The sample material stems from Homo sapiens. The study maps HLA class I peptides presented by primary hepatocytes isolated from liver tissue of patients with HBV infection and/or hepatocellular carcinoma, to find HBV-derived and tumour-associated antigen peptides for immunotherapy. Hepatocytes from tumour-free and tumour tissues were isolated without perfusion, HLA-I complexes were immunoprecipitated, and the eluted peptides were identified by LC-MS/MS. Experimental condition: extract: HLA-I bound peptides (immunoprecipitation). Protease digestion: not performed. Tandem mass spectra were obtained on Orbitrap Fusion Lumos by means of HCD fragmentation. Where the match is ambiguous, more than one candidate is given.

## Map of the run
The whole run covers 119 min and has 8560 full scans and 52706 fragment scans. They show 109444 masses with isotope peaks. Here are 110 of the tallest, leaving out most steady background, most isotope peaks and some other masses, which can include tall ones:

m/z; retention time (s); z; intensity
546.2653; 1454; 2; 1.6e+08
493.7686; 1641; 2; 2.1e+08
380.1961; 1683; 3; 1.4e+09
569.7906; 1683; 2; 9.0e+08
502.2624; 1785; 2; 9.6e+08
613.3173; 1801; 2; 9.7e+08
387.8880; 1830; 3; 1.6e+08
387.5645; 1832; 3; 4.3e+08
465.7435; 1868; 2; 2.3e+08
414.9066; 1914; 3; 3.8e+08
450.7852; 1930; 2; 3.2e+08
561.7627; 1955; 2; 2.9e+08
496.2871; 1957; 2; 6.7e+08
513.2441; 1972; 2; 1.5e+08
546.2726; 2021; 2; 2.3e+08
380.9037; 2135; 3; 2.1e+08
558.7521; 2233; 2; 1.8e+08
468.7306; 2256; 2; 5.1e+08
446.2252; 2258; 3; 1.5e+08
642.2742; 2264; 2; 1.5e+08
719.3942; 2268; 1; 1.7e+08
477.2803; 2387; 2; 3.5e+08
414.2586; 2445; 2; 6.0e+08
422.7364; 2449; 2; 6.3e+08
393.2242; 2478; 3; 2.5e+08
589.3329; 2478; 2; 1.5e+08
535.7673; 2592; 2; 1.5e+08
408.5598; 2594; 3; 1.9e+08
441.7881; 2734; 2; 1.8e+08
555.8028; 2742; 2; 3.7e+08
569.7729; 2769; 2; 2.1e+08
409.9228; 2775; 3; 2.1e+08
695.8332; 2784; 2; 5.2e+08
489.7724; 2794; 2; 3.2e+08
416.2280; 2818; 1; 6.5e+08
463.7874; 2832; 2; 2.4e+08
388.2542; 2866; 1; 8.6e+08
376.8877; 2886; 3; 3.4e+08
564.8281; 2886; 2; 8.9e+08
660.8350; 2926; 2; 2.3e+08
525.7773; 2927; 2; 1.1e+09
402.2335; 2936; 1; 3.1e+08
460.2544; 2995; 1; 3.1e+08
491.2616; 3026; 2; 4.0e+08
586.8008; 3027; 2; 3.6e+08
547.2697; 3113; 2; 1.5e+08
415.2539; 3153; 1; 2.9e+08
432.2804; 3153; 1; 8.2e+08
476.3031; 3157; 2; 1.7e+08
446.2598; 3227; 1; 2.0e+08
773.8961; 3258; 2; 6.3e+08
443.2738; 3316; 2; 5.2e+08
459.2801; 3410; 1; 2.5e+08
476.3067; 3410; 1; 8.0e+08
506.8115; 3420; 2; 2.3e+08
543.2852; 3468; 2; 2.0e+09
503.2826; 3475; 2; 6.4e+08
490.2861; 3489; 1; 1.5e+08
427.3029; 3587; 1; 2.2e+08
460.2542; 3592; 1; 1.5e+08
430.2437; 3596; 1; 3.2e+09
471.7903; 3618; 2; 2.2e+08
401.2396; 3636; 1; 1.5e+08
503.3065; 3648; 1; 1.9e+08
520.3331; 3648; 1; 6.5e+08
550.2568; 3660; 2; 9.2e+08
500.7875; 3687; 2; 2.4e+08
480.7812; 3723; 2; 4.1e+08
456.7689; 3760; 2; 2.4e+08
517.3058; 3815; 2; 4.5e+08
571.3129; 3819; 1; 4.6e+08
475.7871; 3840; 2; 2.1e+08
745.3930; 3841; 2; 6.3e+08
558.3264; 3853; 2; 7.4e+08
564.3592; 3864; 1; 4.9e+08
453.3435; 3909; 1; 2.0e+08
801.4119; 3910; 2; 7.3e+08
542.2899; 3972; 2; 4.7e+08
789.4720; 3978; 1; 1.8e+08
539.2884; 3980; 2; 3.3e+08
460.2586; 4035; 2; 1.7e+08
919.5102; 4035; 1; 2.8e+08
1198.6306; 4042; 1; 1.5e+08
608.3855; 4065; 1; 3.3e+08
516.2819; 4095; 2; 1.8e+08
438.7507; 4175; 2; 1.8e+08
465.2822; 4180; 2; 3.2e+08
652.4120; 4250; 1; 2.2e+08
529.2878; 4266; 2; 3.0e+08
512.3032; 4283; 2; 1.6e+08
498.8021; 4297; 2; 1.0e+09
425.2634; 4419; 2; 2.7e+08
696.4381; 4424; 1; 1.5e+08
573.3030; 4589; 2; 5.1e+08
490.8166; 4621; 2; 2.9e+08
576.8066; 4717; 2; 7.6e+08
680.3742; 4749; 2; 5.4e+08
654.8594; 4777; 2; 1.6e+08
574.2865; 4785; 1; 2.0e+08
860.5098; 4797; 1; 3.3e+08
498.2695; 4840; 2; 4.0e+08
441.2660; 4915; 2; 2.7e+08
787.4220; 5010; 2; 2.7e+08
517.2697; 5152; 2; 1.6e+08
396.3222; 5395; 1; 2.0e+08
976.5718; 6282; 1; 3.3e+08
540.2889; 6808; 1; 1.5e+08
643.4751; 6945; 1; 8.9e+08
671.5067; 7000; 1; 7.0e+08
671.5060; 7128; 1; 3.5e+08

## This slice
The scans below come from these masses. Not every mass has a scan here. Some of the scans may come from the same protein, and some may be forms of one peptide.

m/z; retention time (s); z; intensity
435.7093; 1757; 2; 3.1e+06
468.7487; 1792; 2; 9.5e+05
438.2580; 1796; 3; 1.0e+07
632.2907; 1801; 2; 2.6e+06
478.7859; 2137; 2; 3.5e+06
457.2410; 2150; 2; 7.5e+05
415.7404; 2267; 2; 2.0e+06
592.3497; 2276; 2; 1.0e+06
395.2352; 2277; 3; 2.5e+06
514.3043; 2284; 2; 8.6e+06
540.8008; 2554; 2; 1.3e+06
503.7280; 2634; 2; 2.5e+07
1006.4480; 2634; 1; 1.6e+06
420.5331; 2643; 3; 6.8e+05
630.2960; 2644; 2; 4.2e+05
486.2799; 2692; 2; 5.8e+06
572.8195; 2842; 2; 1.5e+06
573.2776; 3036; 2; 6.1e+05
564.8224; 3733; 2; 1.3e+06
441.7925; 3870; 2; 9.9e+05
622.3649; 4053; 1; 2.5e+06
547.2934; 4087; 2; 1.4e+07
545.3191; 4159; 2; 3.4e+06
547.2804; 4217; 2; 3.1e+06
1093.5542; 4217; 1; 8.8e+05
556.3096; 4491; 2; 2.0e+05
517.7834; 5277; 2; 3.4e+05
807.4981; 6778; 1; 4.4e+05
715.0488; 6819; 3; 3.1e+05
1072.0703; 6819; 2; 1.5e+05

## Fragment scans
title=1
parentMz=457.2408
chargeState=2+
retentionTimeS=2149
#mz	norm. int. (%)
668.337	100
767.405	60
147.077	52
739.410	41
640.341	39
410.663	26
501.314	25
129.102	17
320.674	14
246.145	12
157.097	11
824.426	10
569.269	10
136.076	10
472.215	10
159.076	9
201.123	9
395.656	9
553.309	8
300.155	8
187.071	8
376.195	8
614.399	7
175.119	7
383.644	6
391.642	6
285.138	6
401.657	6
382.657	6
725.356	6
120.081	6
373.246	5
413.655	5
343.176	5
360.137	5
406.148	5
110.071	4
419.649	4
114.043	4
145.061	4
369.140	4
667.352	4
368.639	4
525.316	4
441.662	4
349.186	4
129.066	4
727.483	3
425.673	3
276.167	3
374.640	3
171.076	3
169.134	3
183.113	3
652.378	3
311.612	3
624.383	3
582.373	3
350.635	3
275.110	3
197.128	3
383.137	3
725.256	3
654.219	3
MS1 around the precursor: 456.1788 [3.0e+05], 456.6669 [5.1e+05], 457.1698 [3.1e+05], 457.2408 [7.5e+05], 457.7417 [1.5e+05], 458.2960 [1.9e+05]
What each peak is: b6 (668.337); b7 (767.405); y2 (147.077); a7 (739.410); a6 (640.341); int VG-CO (129.102); y3 (246.145); int VG (157.097); b8 (824.426); b5 (569.269); b4 (472.215); a2 (159.076); b2 (187.071); b5^2 (285.138); b3 (343.176); y2-H2O (129.066); int PV-CO (169.134); int PV (197.128)
Likeliest peptide: DAREPVVGA
Confidence: confident
Other contenders: -

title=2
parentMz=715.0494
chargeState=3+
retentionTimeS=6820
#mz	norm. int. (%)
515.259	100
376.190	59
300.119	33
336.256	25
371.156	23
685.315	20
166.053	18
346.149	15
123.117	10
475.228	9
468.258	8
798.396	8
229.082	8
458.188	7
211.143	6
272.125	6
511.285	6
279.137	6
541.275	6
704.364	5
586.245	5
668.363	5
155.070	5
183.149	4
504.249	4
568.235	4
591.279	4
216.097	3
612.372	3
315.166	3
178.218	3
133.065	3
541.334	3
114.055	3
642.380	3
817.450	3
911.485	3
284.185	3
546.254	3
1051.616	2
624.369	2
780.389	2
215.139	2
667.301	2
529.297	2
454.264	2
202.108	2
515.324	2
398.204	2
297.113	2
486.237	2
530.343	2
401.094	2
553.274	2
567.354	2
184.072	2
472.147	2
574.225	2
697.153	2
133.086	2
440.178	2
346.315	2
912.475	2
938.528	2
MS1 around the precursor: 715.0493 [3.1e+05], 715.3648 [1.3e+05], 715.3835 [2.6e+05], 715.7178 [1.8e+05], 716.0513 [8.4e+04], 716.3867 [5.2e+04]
What each peak is: y3 (376.190); b3 (300.119); b4 (371.156); b7 (685.315); y1 (166.053); b8 (798.396); b2 (229.082); b5 (458.188); int PL (211.143); a3 (272.125); y2 (279.137); y6 (704.364); b6 (586.245); int PL-CO (183.149); y4 (504.249); b6-H2O (568.235); y5 (591.279); int SQ (216.097); int SQV (315.166); b1 (114.055); y7 (817.450); b9 (911.485); b8-H2O (780.389); y2-CH4SO (215.139); b7-H2O (667.301); y4-H2O (486.237); b5-H2O (440.178)
Likeliest peptide: [+42.0106]-ADAASQVLLGSGLTILSQPLM[+15.9949]
Confidence: confident
Other contenders: -

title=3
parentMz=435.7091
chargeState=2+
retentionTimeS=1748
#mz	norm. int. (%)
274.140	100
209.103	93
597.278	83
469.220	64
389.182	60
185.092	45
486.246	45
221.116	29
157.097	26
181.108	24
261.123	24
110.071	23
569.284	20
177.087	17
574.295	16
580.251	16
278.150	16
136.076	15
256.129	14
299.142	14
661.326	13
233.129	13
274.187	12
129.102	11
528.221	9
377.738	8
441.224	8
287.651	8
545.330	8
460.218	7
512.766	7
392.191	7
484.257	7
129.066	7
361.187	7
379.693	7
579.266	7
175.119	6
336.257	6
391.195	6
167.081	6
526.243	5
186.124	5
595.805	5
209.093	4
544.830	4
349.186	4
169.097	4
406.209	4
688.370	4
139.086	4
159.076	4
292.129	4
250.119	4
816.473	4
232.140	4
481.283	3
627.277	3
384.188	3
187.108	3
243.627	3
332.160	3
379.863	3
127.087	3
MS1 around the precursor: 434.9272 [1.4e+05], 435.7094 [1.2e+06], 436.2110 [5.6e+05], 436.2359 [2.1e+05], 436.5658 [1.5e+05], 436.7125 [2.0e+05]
What each peak is: y3 (274.140); b2 (209.103); b5 (597.278); b4 (469.220); int PYQ (389.182); int PS (185.092); int PS-CO (157.097); a2 (181.108); int PY (261.123); H immonium (110.071); a5 (569.284); y2 (177.087); b5-NH3 (580.251); Y immonium (136.076); y3-H2O (256.129); b5^2 (299.142); int PY-CO (233.129); a4 (441.224); int APYQ (460.218); b5-H2O (579.266); int PS-H2O (167.081); int AP (169.097); y2-H2O (159.076); int YQ (292.129); y4-H2O (384.188); int APY (332.160)
Likeliest peptide: HAPYQPSA
Confidence: likely
Other contenders: -

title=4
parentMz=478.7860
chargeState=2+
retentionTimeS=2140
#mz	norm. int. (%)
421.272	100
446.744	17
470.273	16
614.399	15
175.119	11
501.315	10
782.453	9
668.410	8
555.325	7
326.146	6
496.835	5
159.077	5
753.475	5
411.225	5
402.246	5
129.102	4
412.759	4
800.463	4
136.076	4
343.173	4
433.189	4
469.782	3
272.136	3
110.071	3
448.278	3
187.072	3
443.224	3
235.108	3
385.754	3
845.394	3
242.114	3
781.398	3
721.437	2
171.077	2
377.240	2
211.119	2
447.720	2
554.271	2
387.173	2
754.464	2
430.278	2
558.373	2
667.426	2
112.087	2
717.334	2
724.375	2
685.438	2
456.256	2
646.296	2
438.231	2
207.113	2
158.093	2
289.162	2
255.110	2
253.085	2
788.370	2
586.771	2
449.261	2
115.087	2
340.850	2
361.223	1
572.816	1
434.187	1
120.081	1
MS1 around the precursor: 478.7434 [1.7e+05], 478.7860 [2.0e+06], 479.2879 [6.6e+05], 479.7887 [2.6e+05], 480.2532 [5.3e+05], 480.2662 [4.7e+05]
What each peak is: y7^2 (421.272); precursor-NH3^2 (470.273); y5 (614.399); y1 (175.119); y4 (501.315); b7 (782.453); b6 (668.410); b5 (555.325); b3-NH3 (326.146); a2 (159.077); y6-NH3 (753.475); y3 (402.246); y7-NH3^2 (412.759); b3 (343.173); precursor-H2O^2 (469.782); y2-NH3 (272.136); b2 (187.072); y6^2 (385.754); y6-NH3^2 (377.240); R-NH3 immonium (112.087); b4 (456.256); y1-NH3 (158.093); y2 (289.162)
Likeliest peptide: DARIVINR
Confidence: confident
Other contenders: -

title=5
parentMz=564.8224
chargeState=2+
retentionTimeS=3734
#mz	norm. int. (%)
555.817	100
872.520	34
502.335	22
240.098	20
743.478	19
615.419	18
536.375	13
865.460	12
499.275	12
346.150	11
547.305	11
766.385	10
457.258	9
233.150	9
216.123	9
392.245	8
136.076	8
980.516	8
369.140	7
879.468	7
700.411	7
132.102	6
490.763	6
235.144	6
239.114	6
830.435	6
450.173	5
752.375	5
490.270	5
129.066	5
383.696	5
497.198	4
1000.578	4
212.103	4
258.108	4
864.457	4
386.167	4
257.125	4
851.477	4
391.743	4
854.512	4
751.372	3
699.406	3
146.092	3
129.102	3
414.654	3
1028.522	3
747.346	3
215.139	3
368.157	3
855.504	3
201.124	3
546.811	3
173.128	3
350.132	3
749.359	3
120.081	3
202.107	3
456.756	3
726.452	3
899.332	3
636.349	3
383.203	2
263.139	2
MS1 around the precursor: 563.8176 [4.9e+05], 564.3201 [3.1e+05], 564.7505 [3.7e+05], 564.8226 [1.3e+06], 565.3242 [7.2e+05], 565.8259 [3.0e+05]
What each peak is: precursor-H2O^2 (555.817); y7 (872.520); y4 (502.335); b2-NH3 (240.098); y6 (743.478); y5 (615.419); b8^2 (499.275); b6-NH3 (766.385); y2 (233.150); b8-NH3 (980.516); b3-NH3 (369.140); b7-NH3 (879.468); y1 (132.102); b8-NH3^2 (490.763); b2-H2O (239.114); b8-H2O^2 (490.270); b6-NH3^2 (383.696); b4-NH3 (497.198); y8 (1000.578); int QE (258.108); b3 (386.167); b2 (257.125); y7-H2O (854.512); y2-H2O (215.139); b3-H2O (368.157); y6-NH3 (726.452); b6-H2O^2 (383.203)
Likeliest peptide: QQEQIRLTI
Confidence: confident
Other contenders: -

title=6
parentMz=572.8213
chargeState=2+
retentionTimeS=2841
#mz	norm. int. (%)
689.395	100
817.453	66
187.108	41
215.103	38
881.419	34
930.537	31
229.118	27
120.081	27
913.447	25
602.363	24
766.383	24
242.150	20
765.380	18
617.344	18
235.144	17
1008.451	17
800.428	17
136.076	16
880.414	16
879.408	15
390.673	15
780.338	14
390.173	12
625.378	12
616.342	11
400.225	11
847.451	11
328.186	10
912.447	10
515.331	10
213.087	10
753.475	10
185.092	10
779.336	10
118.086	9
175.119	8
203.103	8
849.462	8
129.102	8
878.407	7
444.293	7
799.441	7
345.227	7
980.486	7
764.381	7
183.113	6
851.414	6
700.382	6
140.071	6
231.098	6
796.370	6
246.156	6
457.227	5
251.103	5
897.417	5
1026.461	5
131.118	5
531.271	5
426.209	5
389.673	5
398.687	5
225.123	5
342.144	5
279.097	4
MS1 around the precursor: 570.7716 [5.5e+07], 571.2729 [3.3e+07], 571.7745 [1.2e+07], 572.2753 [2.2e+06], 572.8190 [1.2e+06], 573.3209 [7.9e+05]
What each peak is: y7 (689.395); y8 (817.453); a2 (187.108); b2 (215.103); y9 (930.537); y6 (602.363); int LQ (242.150); y8-H2O^2 (400.225); b3 (328.186); y5 (515.331); y1 (175.119); y4 (444.293); y8-H2O (799.441); y3 (345.227); y2 (246.156)
Likeliest peptide: DVLQSSAVVAR
Confidence: confident
Other contenders: -

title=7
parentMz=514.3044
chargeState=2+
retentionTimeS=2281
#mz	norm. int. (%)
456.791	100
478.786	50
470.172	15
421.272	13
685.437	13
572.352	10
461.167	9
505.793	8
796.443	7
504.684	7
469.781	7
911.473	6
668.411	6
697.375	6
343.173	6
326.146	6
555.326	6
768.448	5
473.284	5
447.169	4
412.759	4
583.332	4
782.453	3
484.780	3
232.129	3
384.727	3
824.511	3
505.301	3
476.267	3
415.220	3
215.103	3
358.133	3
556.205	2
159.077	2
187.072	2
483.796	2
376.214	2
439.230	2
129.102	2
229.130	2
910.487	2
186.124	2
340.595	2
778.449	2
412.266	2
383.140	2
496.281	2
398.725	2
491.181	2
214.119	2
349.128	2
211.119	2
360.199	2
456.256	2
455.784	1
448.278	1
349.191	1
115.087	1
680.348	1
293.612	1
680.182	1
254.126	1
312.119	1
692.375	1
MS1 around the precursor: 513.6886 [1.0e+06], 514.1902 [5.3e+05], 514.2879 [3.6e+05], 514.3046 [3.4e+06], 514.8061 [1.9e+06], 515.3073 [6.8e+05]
Compared with scan 4, the neutral mass is about 71.04 Da heavier. Shared peaks include that scan's b2, b3, b4, b5, b6 and b7. Shifted by that mass, divided by the ion's charge: scan 4's y2 to 360.199 (y3 here), y3 to 473.284 (y4 here), y4 to 572.352 (y5 here), y5 to 685.437 (y6 here), y6^2 to 421.272 (y7^2 here).
What each peak is: y8^2 (456.791); y7^2 (421.272); y6 (685.437); y5 (572.352); precursor-NH3^2 (505.793); b8^2 (469.781); b6 (668.411); b3 (343.173); b3-NH3 (326.146); b5 (555.326); y4 (473.284); y7-NH3^2 (412.759); b7 (782.453); y7-NH3 (824.511); precursor-H2O^2 (505.301); a2 (159.077); b2 (187.072); b4-NH3 (439.230); y2-NH3 (229.130); y3 (360.199); b4 (456.256); y8-NH3^2 (448.278)
Likeliest peptide: DARIVINRA
Confidence: confident
Other contenders: -

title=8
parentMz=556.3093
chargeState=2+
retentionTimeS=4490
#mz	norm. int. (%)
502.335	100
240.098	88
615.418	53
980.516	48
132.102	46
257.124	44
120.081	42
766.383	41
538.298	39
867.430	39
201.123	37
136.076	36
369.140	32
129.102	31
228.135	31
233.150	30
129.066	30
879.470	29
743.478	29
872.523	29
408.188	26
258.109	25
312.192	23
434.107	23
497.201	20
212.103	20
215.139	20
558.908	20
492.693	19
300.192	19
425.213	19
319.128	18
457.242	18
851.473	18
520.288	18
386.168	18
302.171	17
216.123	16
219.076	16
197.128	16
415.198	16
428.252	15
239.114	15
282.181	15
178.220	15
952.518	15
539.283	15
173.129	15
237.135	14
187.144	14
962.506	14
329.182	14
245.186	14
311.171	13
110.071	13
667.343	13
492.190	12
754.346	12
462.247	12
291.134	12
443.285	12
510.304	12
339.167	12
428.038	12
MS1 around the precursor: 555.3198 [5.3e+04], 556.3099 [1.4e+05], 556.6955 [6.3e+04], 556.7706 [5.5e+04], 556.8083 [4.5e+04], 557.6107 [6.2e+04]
Compared with scan 5, the neutral mass is about 17.03 Da lighter. Shared peaks include scan 5's y1, y2, y4, y5, y6 and y7. Moved by the same mass: that scan's b2 to 240.098, b3 to 369.140.
What each peak is: y4 (502.335); b2 (240.098); y5 (615.418); b8 (980.516); y1 (132.102); b6 (766.383); b3 (369.140); y2 (233.150); b7 (879.470); y6 (743.478); y7 (872.523); b4 (497.201); a2 (212.103); y2-H2O (215.139); a7 (851.473); int QEQ (386.168); y7-NH3^2 (428.252); a8 (952.518); b8-H2O (962.506)
Likeliest peptide: [-17.0265]-QQEQIRLTI
Confidence: confident
Other contenders: -

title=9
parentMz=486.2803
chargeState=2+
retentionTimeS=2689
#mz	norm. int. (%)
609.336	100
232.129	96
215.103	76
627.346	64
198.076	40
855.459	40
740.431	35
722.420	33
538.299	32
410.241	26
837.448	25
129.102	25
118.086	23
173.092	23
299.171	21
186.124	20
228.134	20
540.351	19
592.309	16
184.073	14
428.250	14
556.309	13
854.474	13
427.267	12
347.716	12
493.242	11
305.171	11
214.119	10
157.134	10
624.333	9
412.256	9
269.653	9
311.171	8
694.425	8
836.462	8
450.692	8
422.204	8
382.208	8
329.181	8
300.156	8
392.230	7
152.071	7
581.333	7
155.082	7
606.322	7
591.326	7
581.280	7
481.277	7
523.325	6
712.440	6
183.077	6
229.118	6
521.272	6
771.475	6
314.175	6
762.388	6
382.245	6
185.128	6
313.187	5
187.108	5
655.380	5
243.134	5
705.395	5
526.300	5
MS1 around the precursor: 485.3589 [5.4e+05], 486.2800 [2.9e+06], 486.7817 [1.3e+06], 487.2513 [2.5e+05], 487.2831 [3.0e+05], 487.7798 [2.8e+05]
What each peak is: b6-H2O (609.336); y2 (232.129); y2-NH3 (215.103); b6 (627.346); b7 (740.431); b7-H2O (722.420); b5-H2O (538.299); b4-H2O (410.241); b8-NH3 (837.448); y1 (118.086); a2 (173.092); int VQA (299.171); int VQ (228.134); b4 (428.250); b5 (556.309); b8 (854.474); int AKVQ (427.267); b6-H2O^2 (305.171); y2-H2O (214.119); int AI-CO (157.134); int VQAI (412.256); b5-H2O^2 (269.653); b3-H2O (311.171); b8-H2O (836.462); b3 (329.181); a7 (712.440); b2-H2O (183.077); y7 (771.475); b6^2 (314.175); int AI (185.128); int QAI (313.187)
Likeliest peptide: EAKVQAINV
Confidence: confident
Other contenders: -

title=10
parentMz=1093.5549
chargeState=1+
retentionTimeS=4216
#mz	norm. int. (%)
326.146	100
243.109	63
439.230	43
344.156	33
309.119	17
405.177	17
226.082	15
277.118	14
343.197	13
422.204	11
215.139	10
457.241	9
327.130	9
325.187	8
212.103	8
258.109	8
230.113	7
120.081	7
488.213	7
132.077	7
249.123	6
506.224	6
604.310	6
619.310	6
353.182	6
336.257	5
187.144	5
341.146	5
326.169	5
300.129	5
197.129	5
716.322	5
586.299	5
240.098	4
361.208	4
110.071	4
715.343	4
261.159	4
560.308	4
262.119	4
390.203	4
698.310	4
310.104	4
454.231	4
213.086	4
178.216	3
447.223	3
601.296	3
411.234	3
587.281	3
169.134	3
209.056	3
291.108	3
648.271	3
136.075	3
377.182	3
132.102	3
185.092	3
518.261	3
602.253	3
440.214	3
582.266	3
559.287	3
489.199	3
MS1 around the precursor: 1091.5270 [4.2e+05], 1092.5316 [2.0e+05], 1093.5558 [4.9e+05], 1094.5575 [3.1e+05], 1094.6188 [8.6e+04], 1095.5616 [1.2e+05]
What each peak is: b2 (243.109); b4-H2O (439.230); b3 (344.156); int FEQ (405.177); y3-H2O (343.197); y2-H2O (215.139); b4 (457.241); F immonium (120.081); int FEQT (506.224); b5 (604.310); y5-H2O (619.310); b6-NH3 (716.322); b5-H2O (586.299); y3 (361.208); b6-H2O (715.343); int IFE (390.203); b5-NH3 (587.281); y1 (132.102); int IFEQ (518.261); b4-NH3 (440.214)
Likeliest peptide: NQTIFEQTI
Confidence: confident
Other contenders: -

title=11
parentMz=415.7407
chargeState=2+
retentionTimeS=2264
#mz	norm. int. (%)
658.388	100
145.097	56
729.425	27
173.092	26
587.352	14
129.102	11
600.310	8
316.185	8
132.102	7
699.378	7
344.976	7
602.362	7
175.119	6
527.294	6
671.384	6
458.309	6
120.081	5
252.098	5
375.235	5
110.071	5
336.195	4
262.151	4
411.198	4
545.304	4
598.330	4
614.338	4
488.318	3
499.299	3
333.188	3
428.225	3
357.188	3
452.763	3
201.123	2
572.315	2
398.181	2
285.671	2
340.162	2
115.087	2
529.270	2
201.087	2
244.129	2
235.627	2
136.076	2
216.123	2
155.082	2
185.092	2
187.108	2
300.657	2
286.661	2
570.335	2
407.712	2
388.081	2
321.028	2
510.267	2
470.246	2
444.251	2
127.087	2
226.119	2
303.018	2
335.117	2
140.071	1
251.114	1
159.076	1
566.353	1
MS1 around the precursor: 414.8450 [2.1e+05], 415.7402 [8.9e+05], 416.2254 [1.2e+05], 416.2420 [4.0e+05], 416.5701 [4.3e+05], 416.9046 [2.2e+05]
What each peak is: y6 (658.388); a2 (145.097); y7 (729.425); b2 (173.092); y5 (587.352); b6 (600.310); y1 (132.102); b7 (699.378); a7 (671.384); y4 (458.309); int AAER (428.225); int AER (357.188); a6 (572.315); b5 (529.270); int AE (201.087); b3 (244.129); b2-H2O (155.082); b6^2 (300.657); b3-H2O (226.119)
Likeliest peptide: TAAERAVL
Confidence: confident
Other contenders: -

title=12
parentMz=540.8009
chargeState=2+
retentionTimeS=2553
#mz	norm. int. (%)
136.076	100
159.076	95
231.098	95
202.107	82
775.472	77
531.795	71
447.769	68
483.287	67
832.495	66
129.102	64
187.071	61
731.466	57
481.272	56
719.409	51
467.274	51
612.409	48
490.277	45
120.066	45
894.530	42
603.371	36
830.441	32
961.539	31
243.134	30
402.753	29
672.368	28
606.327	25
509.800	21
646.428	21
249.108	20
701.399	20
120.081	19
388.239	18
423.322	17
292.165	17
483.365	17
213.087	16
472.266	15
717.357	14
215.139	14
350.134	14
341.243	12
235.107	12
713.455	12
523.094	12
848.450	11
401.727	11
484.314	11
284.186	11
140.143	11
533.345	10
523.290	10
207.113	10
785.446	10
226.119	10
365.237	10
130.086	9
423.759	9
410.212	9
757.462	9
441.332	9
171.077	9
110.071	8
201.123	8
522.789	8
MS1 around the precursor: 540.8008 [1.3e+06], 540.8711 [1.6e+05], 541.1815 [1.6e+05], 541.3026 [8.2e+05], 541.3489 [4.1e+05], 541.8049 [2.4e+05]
What each peak is: Y immonium (136.076); a2 (159.076); y2-H2O (231.098); precursor-H2O^2 (531.795); y7^2 (447.769); y8^2 (483.287); b7 (832.495); b2 (187.071); y6 (731.466); b8^2 (481.272); b6 (719.409); y1 (120.066); y7 (894.530); y5 (603.371); b8 (961.539); int LE (243.134); b5 (606.327); y2 (249.108); b6-H2O (701.399); int YK (292.165); int KKIL (483.365); b8-H2O^2 (472.266); int LE-CO (215.139); b3 (350.134); int AY (235.107); y6-H2O (713.455); int KILE (484.314); int YKKI (533.345); int AY-CO (207.113)
Likeliest peptide: DAYKKILET
Confidence: confident
Other contenders: -

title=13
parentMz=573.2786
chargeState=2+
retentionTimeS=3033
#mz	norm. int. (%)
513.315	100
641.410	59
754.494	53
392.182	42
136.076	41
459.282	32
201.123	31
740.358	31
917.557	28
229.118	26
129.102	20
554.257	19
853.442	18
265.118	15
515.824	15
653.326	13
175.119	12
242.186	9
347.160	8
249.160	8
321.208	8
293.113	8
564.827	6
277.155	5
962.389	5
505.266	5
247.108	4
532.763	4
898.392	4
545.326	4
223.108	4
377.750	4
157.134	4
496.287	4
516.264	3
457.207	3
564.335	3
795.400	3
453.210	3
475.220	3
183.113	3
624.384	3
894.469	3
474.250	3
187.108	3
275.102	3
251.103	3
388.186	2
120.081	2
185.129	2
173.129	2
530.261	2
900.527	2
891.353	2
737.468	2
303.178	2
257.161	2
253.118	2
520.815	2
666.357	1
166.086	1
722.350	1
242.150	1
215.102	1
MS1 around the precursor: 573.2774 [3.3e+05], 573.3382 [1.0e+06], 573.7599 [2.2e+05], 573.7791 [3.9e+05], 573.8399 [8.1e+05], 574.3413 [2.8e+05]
What each peak is: Y immonium (136.076); y6 (740.358); y4 (554.257); y7 (853.442); a2 (265.118); y5 (653.326); y1 (175.119); b2 (293.113); y3 (453.210); b4-H2O (475.220); b2-H2O (275.102); b3-H2O (388.186); y6-H2O (722.350)
Likeliest peptide: EYLSVTYDR
Confidence: confident
Other contenders: -

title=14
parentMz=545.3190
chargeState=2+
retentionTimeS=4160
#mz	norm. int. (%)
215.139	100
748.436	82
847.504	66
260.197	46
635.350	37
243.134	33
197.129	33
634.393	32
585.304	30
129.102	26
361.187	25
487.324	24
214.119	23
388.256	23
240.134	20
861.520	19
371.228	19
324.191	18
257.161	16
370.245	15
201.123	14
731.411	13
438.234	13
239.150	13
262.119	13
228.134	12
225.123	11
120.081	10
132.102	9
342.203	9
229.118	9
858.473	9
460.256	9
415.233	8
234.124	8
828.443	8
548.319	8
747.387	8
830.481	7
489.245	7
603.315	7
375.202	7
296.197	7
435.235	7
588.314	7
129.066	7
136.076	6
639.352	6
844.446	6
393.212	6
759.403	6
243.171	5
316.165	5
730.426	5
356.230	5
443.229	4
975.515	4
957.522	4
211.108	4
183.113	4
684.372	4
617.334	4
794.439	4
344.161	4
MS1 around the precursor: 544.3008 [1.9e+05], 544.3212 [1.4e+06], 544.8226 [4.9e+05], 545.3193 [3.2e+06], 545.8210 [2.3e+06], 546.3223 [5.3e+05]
What each peak is: a2 (215.139); y6 (748.436); y7 (847.504); y2 (260.197); b2 (243.134); y5 (634.393); b5-H2O (585.304); int VNF (361.187); y4 (487.324); int VN (214.119); y3 (388.256); y3-NH3 (371.228); b3-H2O (324.191); int QK (257.161); y3-H2O (370.245); y6-NH3 (731.411); b4-H2O (438.234); int NF (262.119); int VQ (228.134); b2-H2O (225.123); F immonium (120.081); y1 (132.102); b3 (342.203); int VNFV (460.256); int NF-CO (234.124); y7-NH3 (830.481); int NFVQ (489.245); b5 (603.315); int FVQ (375.202); y2-NH3 (243.171); int VQK (356.230); b6-H2O (684.372)
Likeliest peptide: EIVNFVQKI
Confidence: confident
Other contenders: -

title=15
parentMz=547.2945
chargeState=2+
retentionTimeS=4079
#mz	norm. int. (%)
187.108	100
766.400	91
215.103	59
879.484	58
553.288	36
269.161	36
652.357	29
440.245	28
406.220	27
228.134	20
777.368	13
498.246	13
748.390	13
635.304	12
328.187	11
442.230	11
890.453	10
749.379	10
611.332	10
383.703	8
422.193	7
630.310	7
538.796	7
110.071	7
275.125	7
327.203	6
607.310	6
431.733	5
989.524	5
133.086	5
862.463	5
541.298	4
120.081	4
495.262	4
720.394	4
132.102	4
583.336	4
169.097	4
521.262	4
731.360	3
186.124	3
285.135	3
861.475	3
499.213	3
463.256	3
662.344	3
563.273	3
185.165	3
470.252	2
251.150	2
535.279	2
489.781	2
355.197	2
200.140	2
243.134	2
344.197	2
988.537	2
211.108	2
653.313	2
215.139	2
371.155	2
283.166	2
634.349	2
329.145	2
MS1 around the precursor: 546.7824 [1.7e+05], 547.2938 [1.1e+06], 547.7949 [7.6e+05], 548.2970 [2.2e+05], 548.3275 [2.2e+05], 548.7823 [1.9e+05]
What each peak is: a2 (187.108); y6 (766.400); b2 (215.103); y7 (879.484); y4 (553.288); y2 (269.161); y5 (652.357); y7^2 (440.245); y3 (406.220); int IN (228.134); int NVFH (498.246); b3 (328.187); b4 (442.230); y6-NH3 (749.379); y6^2 (383.703); int FHH (422.193); H immonium (110.071); int HH (275.125); int VIN (327.203); y7-NH3^2 (431.733); y7-NH3 (862.463); b5 (541.298); F immonium (120.081); y1 (132.102); int VFHH (521.262); int FH (285.135); y2-H2O (251.150); y4-H2O (535.279); y8^2 (489.781); int IN-CO (200.140)
Likeliest peptide: DVINVFHHL
Confidence: confident
Other contenders: -

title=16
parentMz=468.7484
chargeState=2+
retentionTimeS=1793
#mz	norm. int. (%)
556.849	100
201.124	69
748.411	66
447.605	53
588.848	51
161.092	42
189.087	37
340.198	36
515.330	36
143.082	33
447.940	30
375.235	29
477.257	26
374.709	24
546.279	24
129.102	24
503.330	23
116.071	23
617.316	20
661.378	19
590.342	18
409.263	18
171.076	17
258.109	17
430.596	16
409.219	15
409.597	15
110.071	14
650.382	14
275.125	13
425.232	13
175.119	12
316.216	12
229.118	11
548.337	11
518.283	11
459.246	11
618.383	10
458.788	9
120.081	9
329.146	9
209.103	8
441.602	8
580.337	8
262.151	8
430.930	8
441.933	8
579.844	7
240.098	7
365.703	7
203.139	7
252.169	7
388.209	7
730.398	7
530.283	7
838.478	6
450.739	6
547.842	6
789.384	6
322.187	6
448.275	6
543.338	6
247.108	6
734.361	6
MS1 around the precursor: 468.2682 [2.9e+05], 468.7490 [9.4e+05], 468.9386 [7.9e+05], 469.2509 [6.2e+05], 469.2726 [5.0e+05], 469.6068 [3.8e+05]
What each peak is: y7 (748.411); a2 (161.092); b2 (189.087); y3 (340.198); y4 (477.257); y7^2 (374.709); y6 (661.378); y5 (590.342); b2-H2O (171.076); b3-H2O (258.109); int SALH (409.219); H immonium (110.071); y8^2 (425.232); y4-H2O (459.246); b4-H2O (329.146); y7-H2O^2 (365.703); y2 (203.139); int LHH (388.209); y7-H2O (730.398); y3-H2O (322.187); b7 (734.361)
Likeliest peptide: STSALHHAL
Confidence: confident
Other contenders: -

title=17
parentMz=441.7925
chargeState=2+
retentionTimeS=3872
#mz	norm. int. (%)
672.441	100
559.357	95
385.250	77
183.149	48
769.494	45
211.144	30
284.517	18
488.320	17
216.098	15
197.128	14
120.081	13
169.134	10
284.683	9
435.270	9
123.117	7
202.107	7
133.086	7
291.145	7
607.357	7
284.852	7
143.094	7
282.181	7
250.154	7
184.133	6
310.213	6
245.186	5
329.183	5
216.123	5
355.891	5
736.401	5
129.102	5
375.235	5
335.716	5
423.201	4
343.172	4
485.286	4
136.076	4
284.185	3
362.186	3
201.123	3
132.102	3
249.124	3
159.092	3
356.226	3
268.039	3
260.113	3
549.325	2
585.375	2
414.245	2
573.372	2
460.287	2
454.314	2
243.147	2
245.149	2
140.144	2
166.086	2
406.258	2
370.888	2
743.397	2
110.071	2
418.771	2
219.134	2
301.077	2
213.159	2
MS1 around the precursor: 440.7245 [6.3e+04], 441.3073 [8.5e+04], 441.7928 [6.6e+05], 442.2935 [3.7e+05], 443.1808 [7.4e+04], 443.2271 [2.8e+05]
What each peak is: y6 (672.441); y5 (559.357); y7^2 (385.250); a2 (183.149); y7 (769.494); b2 (211.144); y4 (488.320); int PLA (282.181); y3 (375.235); y2-H2O (201.123); int LALR (454.314); y2 (219.134)
Likeliest peptide: LPLALRTV
Confidence: confident
Other contenders: -

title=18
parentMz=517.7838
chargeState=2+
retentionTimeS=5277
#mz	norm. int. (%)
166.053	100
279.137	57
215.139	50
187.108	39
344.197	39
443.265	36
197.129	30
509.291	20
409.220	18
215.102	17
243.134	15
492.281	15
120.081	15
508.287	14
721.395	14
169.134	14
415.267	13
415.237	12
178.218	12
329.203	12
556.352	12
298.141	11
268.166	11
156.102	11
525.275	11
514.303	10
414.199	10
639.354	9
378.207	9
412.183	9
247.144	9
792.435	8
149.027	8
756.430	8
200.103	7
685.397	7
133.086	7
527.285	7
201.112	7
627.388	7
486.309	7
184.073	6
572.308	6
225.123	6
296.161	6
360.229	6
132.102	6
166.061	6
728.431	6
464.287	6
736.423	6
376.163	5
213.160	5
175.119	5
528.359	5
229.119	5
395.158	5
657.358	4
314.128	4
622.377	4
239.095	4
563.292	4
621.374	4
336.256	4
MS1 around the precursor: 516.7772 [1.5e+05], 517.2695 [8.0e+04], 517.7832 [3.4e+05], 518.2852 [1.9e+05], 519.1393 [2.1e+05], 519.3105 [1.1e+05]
What each peak is: y1 (166.053); y2 (279.137); a2 (215.139); int PVF (344.197); int PVFV (443.265); b2 (243.134); b5-H2O (492.281); F immonium (120.081); y6 (721.395); int APVF (415.237); int PVFVL (556.352); int APV (268.166); y4 (525.275); b6-H2O (639.354); y3 (378.207); y7 (792.435); b7 (756.430); b2-H2O (225.123); b3-H2O (296.161); int FVL (360.229); a7 (728.431); b6 (657.358)
Likeliest peptide: EIAPVFVLM[+15.9949]
Confidence: confident
Other contenders: -

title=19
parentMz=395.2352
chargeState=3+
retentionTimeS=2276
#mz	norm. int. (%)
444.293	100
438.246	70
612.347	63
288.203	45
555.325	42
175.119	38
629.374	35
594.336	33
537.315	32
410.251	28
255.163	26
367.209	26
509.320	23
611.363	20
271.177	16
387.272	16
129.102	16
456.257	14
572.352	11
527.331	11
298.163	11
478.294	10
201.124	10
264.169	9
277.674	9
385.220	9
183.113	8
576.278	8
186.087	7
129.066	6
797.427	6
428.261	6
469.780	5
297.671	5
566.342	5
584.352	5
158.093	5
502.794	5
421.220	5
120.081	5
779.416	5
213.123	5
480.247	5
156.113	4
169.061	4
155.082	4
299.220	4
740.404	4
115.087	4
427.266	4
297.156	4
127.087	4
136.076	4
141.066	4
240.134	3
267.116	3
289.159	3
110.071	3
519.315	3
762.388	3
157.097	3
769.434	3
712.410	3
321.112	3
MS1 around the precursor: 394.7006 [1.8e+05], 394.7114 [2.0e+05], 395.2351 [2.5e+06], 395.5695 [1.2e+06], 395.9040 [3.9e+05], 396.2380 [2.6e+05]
What each peak is: y4 (444.293); b4-H2O (438.246); b6 (612.347); y2 (288.203); b5 (555.325); y1 (175.119); y6 (629.374); b6-H2O (594.336); b5-H2O (537.315); b3-H2O (367.209); y2-NH3 (271.177); y3 (387.272); int VG-CO (129.102); b4 (456.257); y5 (572.352); a5 (527.331); b6-NH3^2 (298.163); y9^2 (478.294); a2 (201.124); b3 (385.220); int GQ (186.087); b8 (797.427); a4 (428.261); y9-NH3^2 (469.780); b6-H2O^2 (297.671); a6 (584.352); y1-NH3 (158.093); b8-H2O (779.416); b7 (740.404); y4-NH3 (427.266); y10-NH3^2 (519.315); int VG (157.097); a8 (769.434); a7 (712.410)
Likeliest peptide: EVRAVGQGVLR
Confidence: confident
Other contenders: -

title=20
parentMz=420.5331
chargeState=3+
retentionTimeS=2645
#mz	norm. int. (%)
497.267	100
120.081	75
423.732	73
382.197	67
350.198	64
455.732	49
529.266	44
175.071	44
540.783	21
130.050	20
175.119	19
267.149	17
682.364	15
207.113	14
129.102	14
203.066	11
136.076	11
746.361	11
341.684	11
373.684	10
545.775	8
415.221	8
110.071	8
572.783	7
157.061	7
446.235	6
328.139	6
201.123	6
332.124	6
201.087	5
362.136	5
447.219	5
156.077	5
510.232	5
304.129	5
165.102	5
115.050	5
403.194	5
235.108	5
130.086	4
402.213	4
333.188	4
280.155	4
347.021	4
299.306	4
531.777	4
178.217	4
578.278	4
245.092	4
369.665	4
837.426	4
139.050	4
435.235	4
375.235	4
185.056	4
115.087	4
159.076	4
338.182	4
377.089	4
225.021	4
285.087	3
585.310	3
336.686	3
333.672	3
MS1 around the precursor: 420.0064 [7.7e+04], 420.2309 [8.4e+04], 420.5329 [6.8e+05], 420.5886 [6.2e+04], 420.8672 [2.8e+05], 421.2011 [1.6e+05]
What each peak is: y8-CH4SO^2 (497.267); F immonium (120.081); y7-CH4SO^2 (423.732); y6^2 (382.197); y6-CH4SO^2 (350.198); y7^2 (455.732); y8^2 (529.266); a2 (175.071); y9-CH4SO^2 (540.783); y1 (175.119); int SF-CO (207.113); b2 (203.066); y6-NH3 (746.361); y6-NH3^2 (373.684); y9^2 (572.783); y4-CH4SO (446.235); b3-H2O (332.124); y7-NH3^2 (447.219); y4 (510.232); int SF (235.108); b2-H2O (185.056); y5^2 (333.672)
Likeliest peptide: DSFFPRSM[+15.9949]TR
Confidence: confident
Other contenders: -

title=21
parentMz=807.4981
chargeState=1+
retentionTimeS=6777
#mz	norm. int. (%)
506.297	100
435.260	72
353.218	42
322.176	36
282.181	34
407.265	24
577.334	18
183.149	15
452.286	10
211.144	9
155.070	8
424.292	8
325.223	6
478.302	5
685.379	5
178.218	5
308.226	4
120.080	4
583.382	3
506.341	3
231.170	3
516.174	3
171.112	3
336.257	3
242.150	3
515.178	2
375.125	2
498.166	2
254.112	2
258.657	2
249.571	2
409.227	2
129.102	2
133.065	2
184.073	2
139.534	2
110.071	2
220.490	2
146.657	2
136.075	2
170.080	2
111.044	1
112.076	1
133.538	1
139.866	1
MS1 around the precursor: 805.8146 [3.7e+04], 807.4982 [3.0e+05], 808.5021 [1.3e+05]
What each peak is: b5 (506.297); b4 (435.260); int PLAA (353.218); b3 (322.176); int PLA (282.181); a4 (407.265); b6 (577.334); int IP-CO (183.149); int PLAAV (452.286); int IP (211.144); a5 (478.302); y6 (583.382); y2 (231.170); int AV (171.112); int AAV (242.150)
Likeliest peptide: [-17.0265]-QIPLAAVI
Confidence: confident
Other contenders: -

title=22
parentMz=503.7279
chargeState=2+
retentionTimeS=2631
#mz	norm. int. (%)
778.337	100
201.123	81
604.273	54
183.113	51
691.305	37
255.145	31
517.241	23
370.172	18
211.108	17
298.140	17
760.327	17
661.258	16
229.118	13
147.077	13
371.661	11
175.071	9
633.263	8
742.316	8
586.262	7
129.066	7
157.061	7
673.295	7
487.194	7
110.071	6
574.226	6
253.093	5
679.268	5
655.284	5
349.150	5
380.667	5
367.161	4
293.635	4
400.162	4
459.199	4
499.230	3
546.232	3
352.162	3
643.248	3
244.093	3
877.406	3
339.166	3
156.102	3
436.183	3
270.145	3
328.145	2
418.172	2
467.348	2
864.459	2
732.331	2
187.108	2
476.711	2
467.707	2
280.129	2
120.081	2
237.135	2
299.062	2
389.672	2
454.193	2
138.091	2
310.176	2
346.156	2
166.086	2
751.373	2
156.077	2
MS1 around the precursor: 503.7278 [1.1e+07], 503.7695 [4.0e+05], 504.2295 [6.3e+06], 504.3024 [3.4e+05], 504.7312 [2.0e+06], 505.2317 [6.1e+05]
What each peak is: y7 (778.337); a2 (201.123); y5 (604.273); y6 (691.305); y2 (255.145); y4 (517.241); y3 (370.172); b2-H2O (211.108); b3-H2O (298.140); y7-H2O (760.327); b2 (229.118); int SS-CO (147.077); int SS (175.071); y5-H2O (586.262); int SS-H2O (157.061); y6-H2O (673.295); int SFDH (487.194); H immonium (110.071); int DH (253.093); y7-H2O^2 (380.667); y5-H2O^2 (293.635); int FDH (400.162); y4-H2O (499.230); y3-H2O (352.162); y8 (877.406); b8-H2O^2 (436.183); int VS (187.108); F immonium (120.081); y2-H2O (237.135); y7^2 (389.672); y6^2 (346.156)
Likeliest peptide: EVSSSFDHV
Confidence: confident
Other contenders: -

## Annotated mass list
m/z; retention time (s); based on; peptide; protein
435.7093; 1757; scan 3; HAPYQPSA (uncertain); SEC24D, if the peptide is right
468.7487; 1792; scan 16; STSALHHAL; PDE4DIP
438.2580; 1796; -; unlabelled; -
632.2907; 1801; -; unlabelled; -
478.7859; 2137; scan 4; DARIVINR; PSMA7
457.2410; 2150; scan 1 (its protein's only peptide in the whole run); DAREPVVGA; CHID1 (rests on one peptide)
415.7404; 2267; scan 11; TAAERAVL; ROGDI
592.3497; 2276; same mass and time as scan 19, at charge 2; EVRAVGQGVLR; AP5Z1
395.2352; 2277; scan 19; EVRAVGQGVLR; AP5Z1
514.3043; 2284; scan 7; DARIVINRA; PSMA7
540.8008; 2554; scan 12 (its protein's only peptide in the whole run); DAYKKILET; SYNRG (rests on one peptide)
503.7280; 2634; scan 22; EVSSSFDHV; MTCH2
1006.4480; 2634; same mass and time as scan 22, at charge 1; EVSSSFDHV; MTCH2
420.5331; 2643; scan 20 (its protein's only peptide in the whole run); DSFFPRSM[+15.9949]TR; STARD5 (rests on one peptide)
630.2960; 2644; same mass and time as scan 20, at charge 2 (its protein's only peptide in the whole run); DSFFPRSM[+15.9949]TR; STARD5 (rests on one peptide)
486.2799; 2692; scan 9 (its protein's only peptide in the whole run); EAKVQAINV; EFHD2 (rests on one peptide)
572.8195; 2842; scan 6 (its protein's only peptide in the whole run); DVLQSSAVVAR; KLF11 (rests on one peptide)
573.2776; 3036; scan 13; EYLSVTYDR; AP5Z1
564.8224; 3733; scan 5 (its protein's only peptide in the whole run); QQEQIRLTI; MINDY4 (rests on one peptide)
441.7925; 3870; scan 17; LPLALRTV; AP5Z1
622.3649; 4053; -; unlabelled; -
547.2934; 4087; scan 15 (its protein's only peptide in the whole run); DVINVFHHL; CCNL1 (rests on one peptide)
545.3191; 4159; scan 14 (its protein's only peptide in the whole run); EIVNFVQKI; CARS1 (rests on one peptide)
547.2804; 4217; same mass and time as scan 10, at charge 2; NQTIFEQTI; ZHX1
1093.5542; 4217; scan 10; NQTIFEQTI; ZHX1
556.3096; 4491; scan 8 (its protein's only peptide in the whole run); [-17.0265]-QQEQIRLTI; MINDY4 (rests on one peptide)
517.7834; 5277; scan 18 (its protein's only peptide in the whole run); EIAPVFVLM[+15.9949]; CSAD (or a close relative) (rests on one peptide)
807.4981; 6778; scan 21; [-17.0265]-QIPLAAVI; SEC24D
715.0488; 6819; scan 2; [+42.0106]-ADAASQVLLGSGLTILSQPLM[+15.9949]; MTCH2
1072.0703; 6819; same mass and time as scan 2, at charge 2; [+42.0106]-ADAASQVLLGSGLTILSQPLM[+15.9949]; MTCH2

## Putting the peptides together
- Scans 2 and 22: 2 peptides of Mitochondrial carrier homolog 2 (MTCH2, Q9Y6C9). These scans cover residues 2-22 and 112-120 of its 303 residues.
- Scans 4 and 7: 2 peptides of Proteasome subunit alpha type-7 (PSMA7, O14818). These scans cover residues 79-87 of its 248 residues.
- Scans 13, 17 and 19: 3 peptides of AP-5 complex subunit zeta-1 (AP5Z1, O43299). These scans cover residues 128-138, 652-660 and 787-794 of its 807 residues.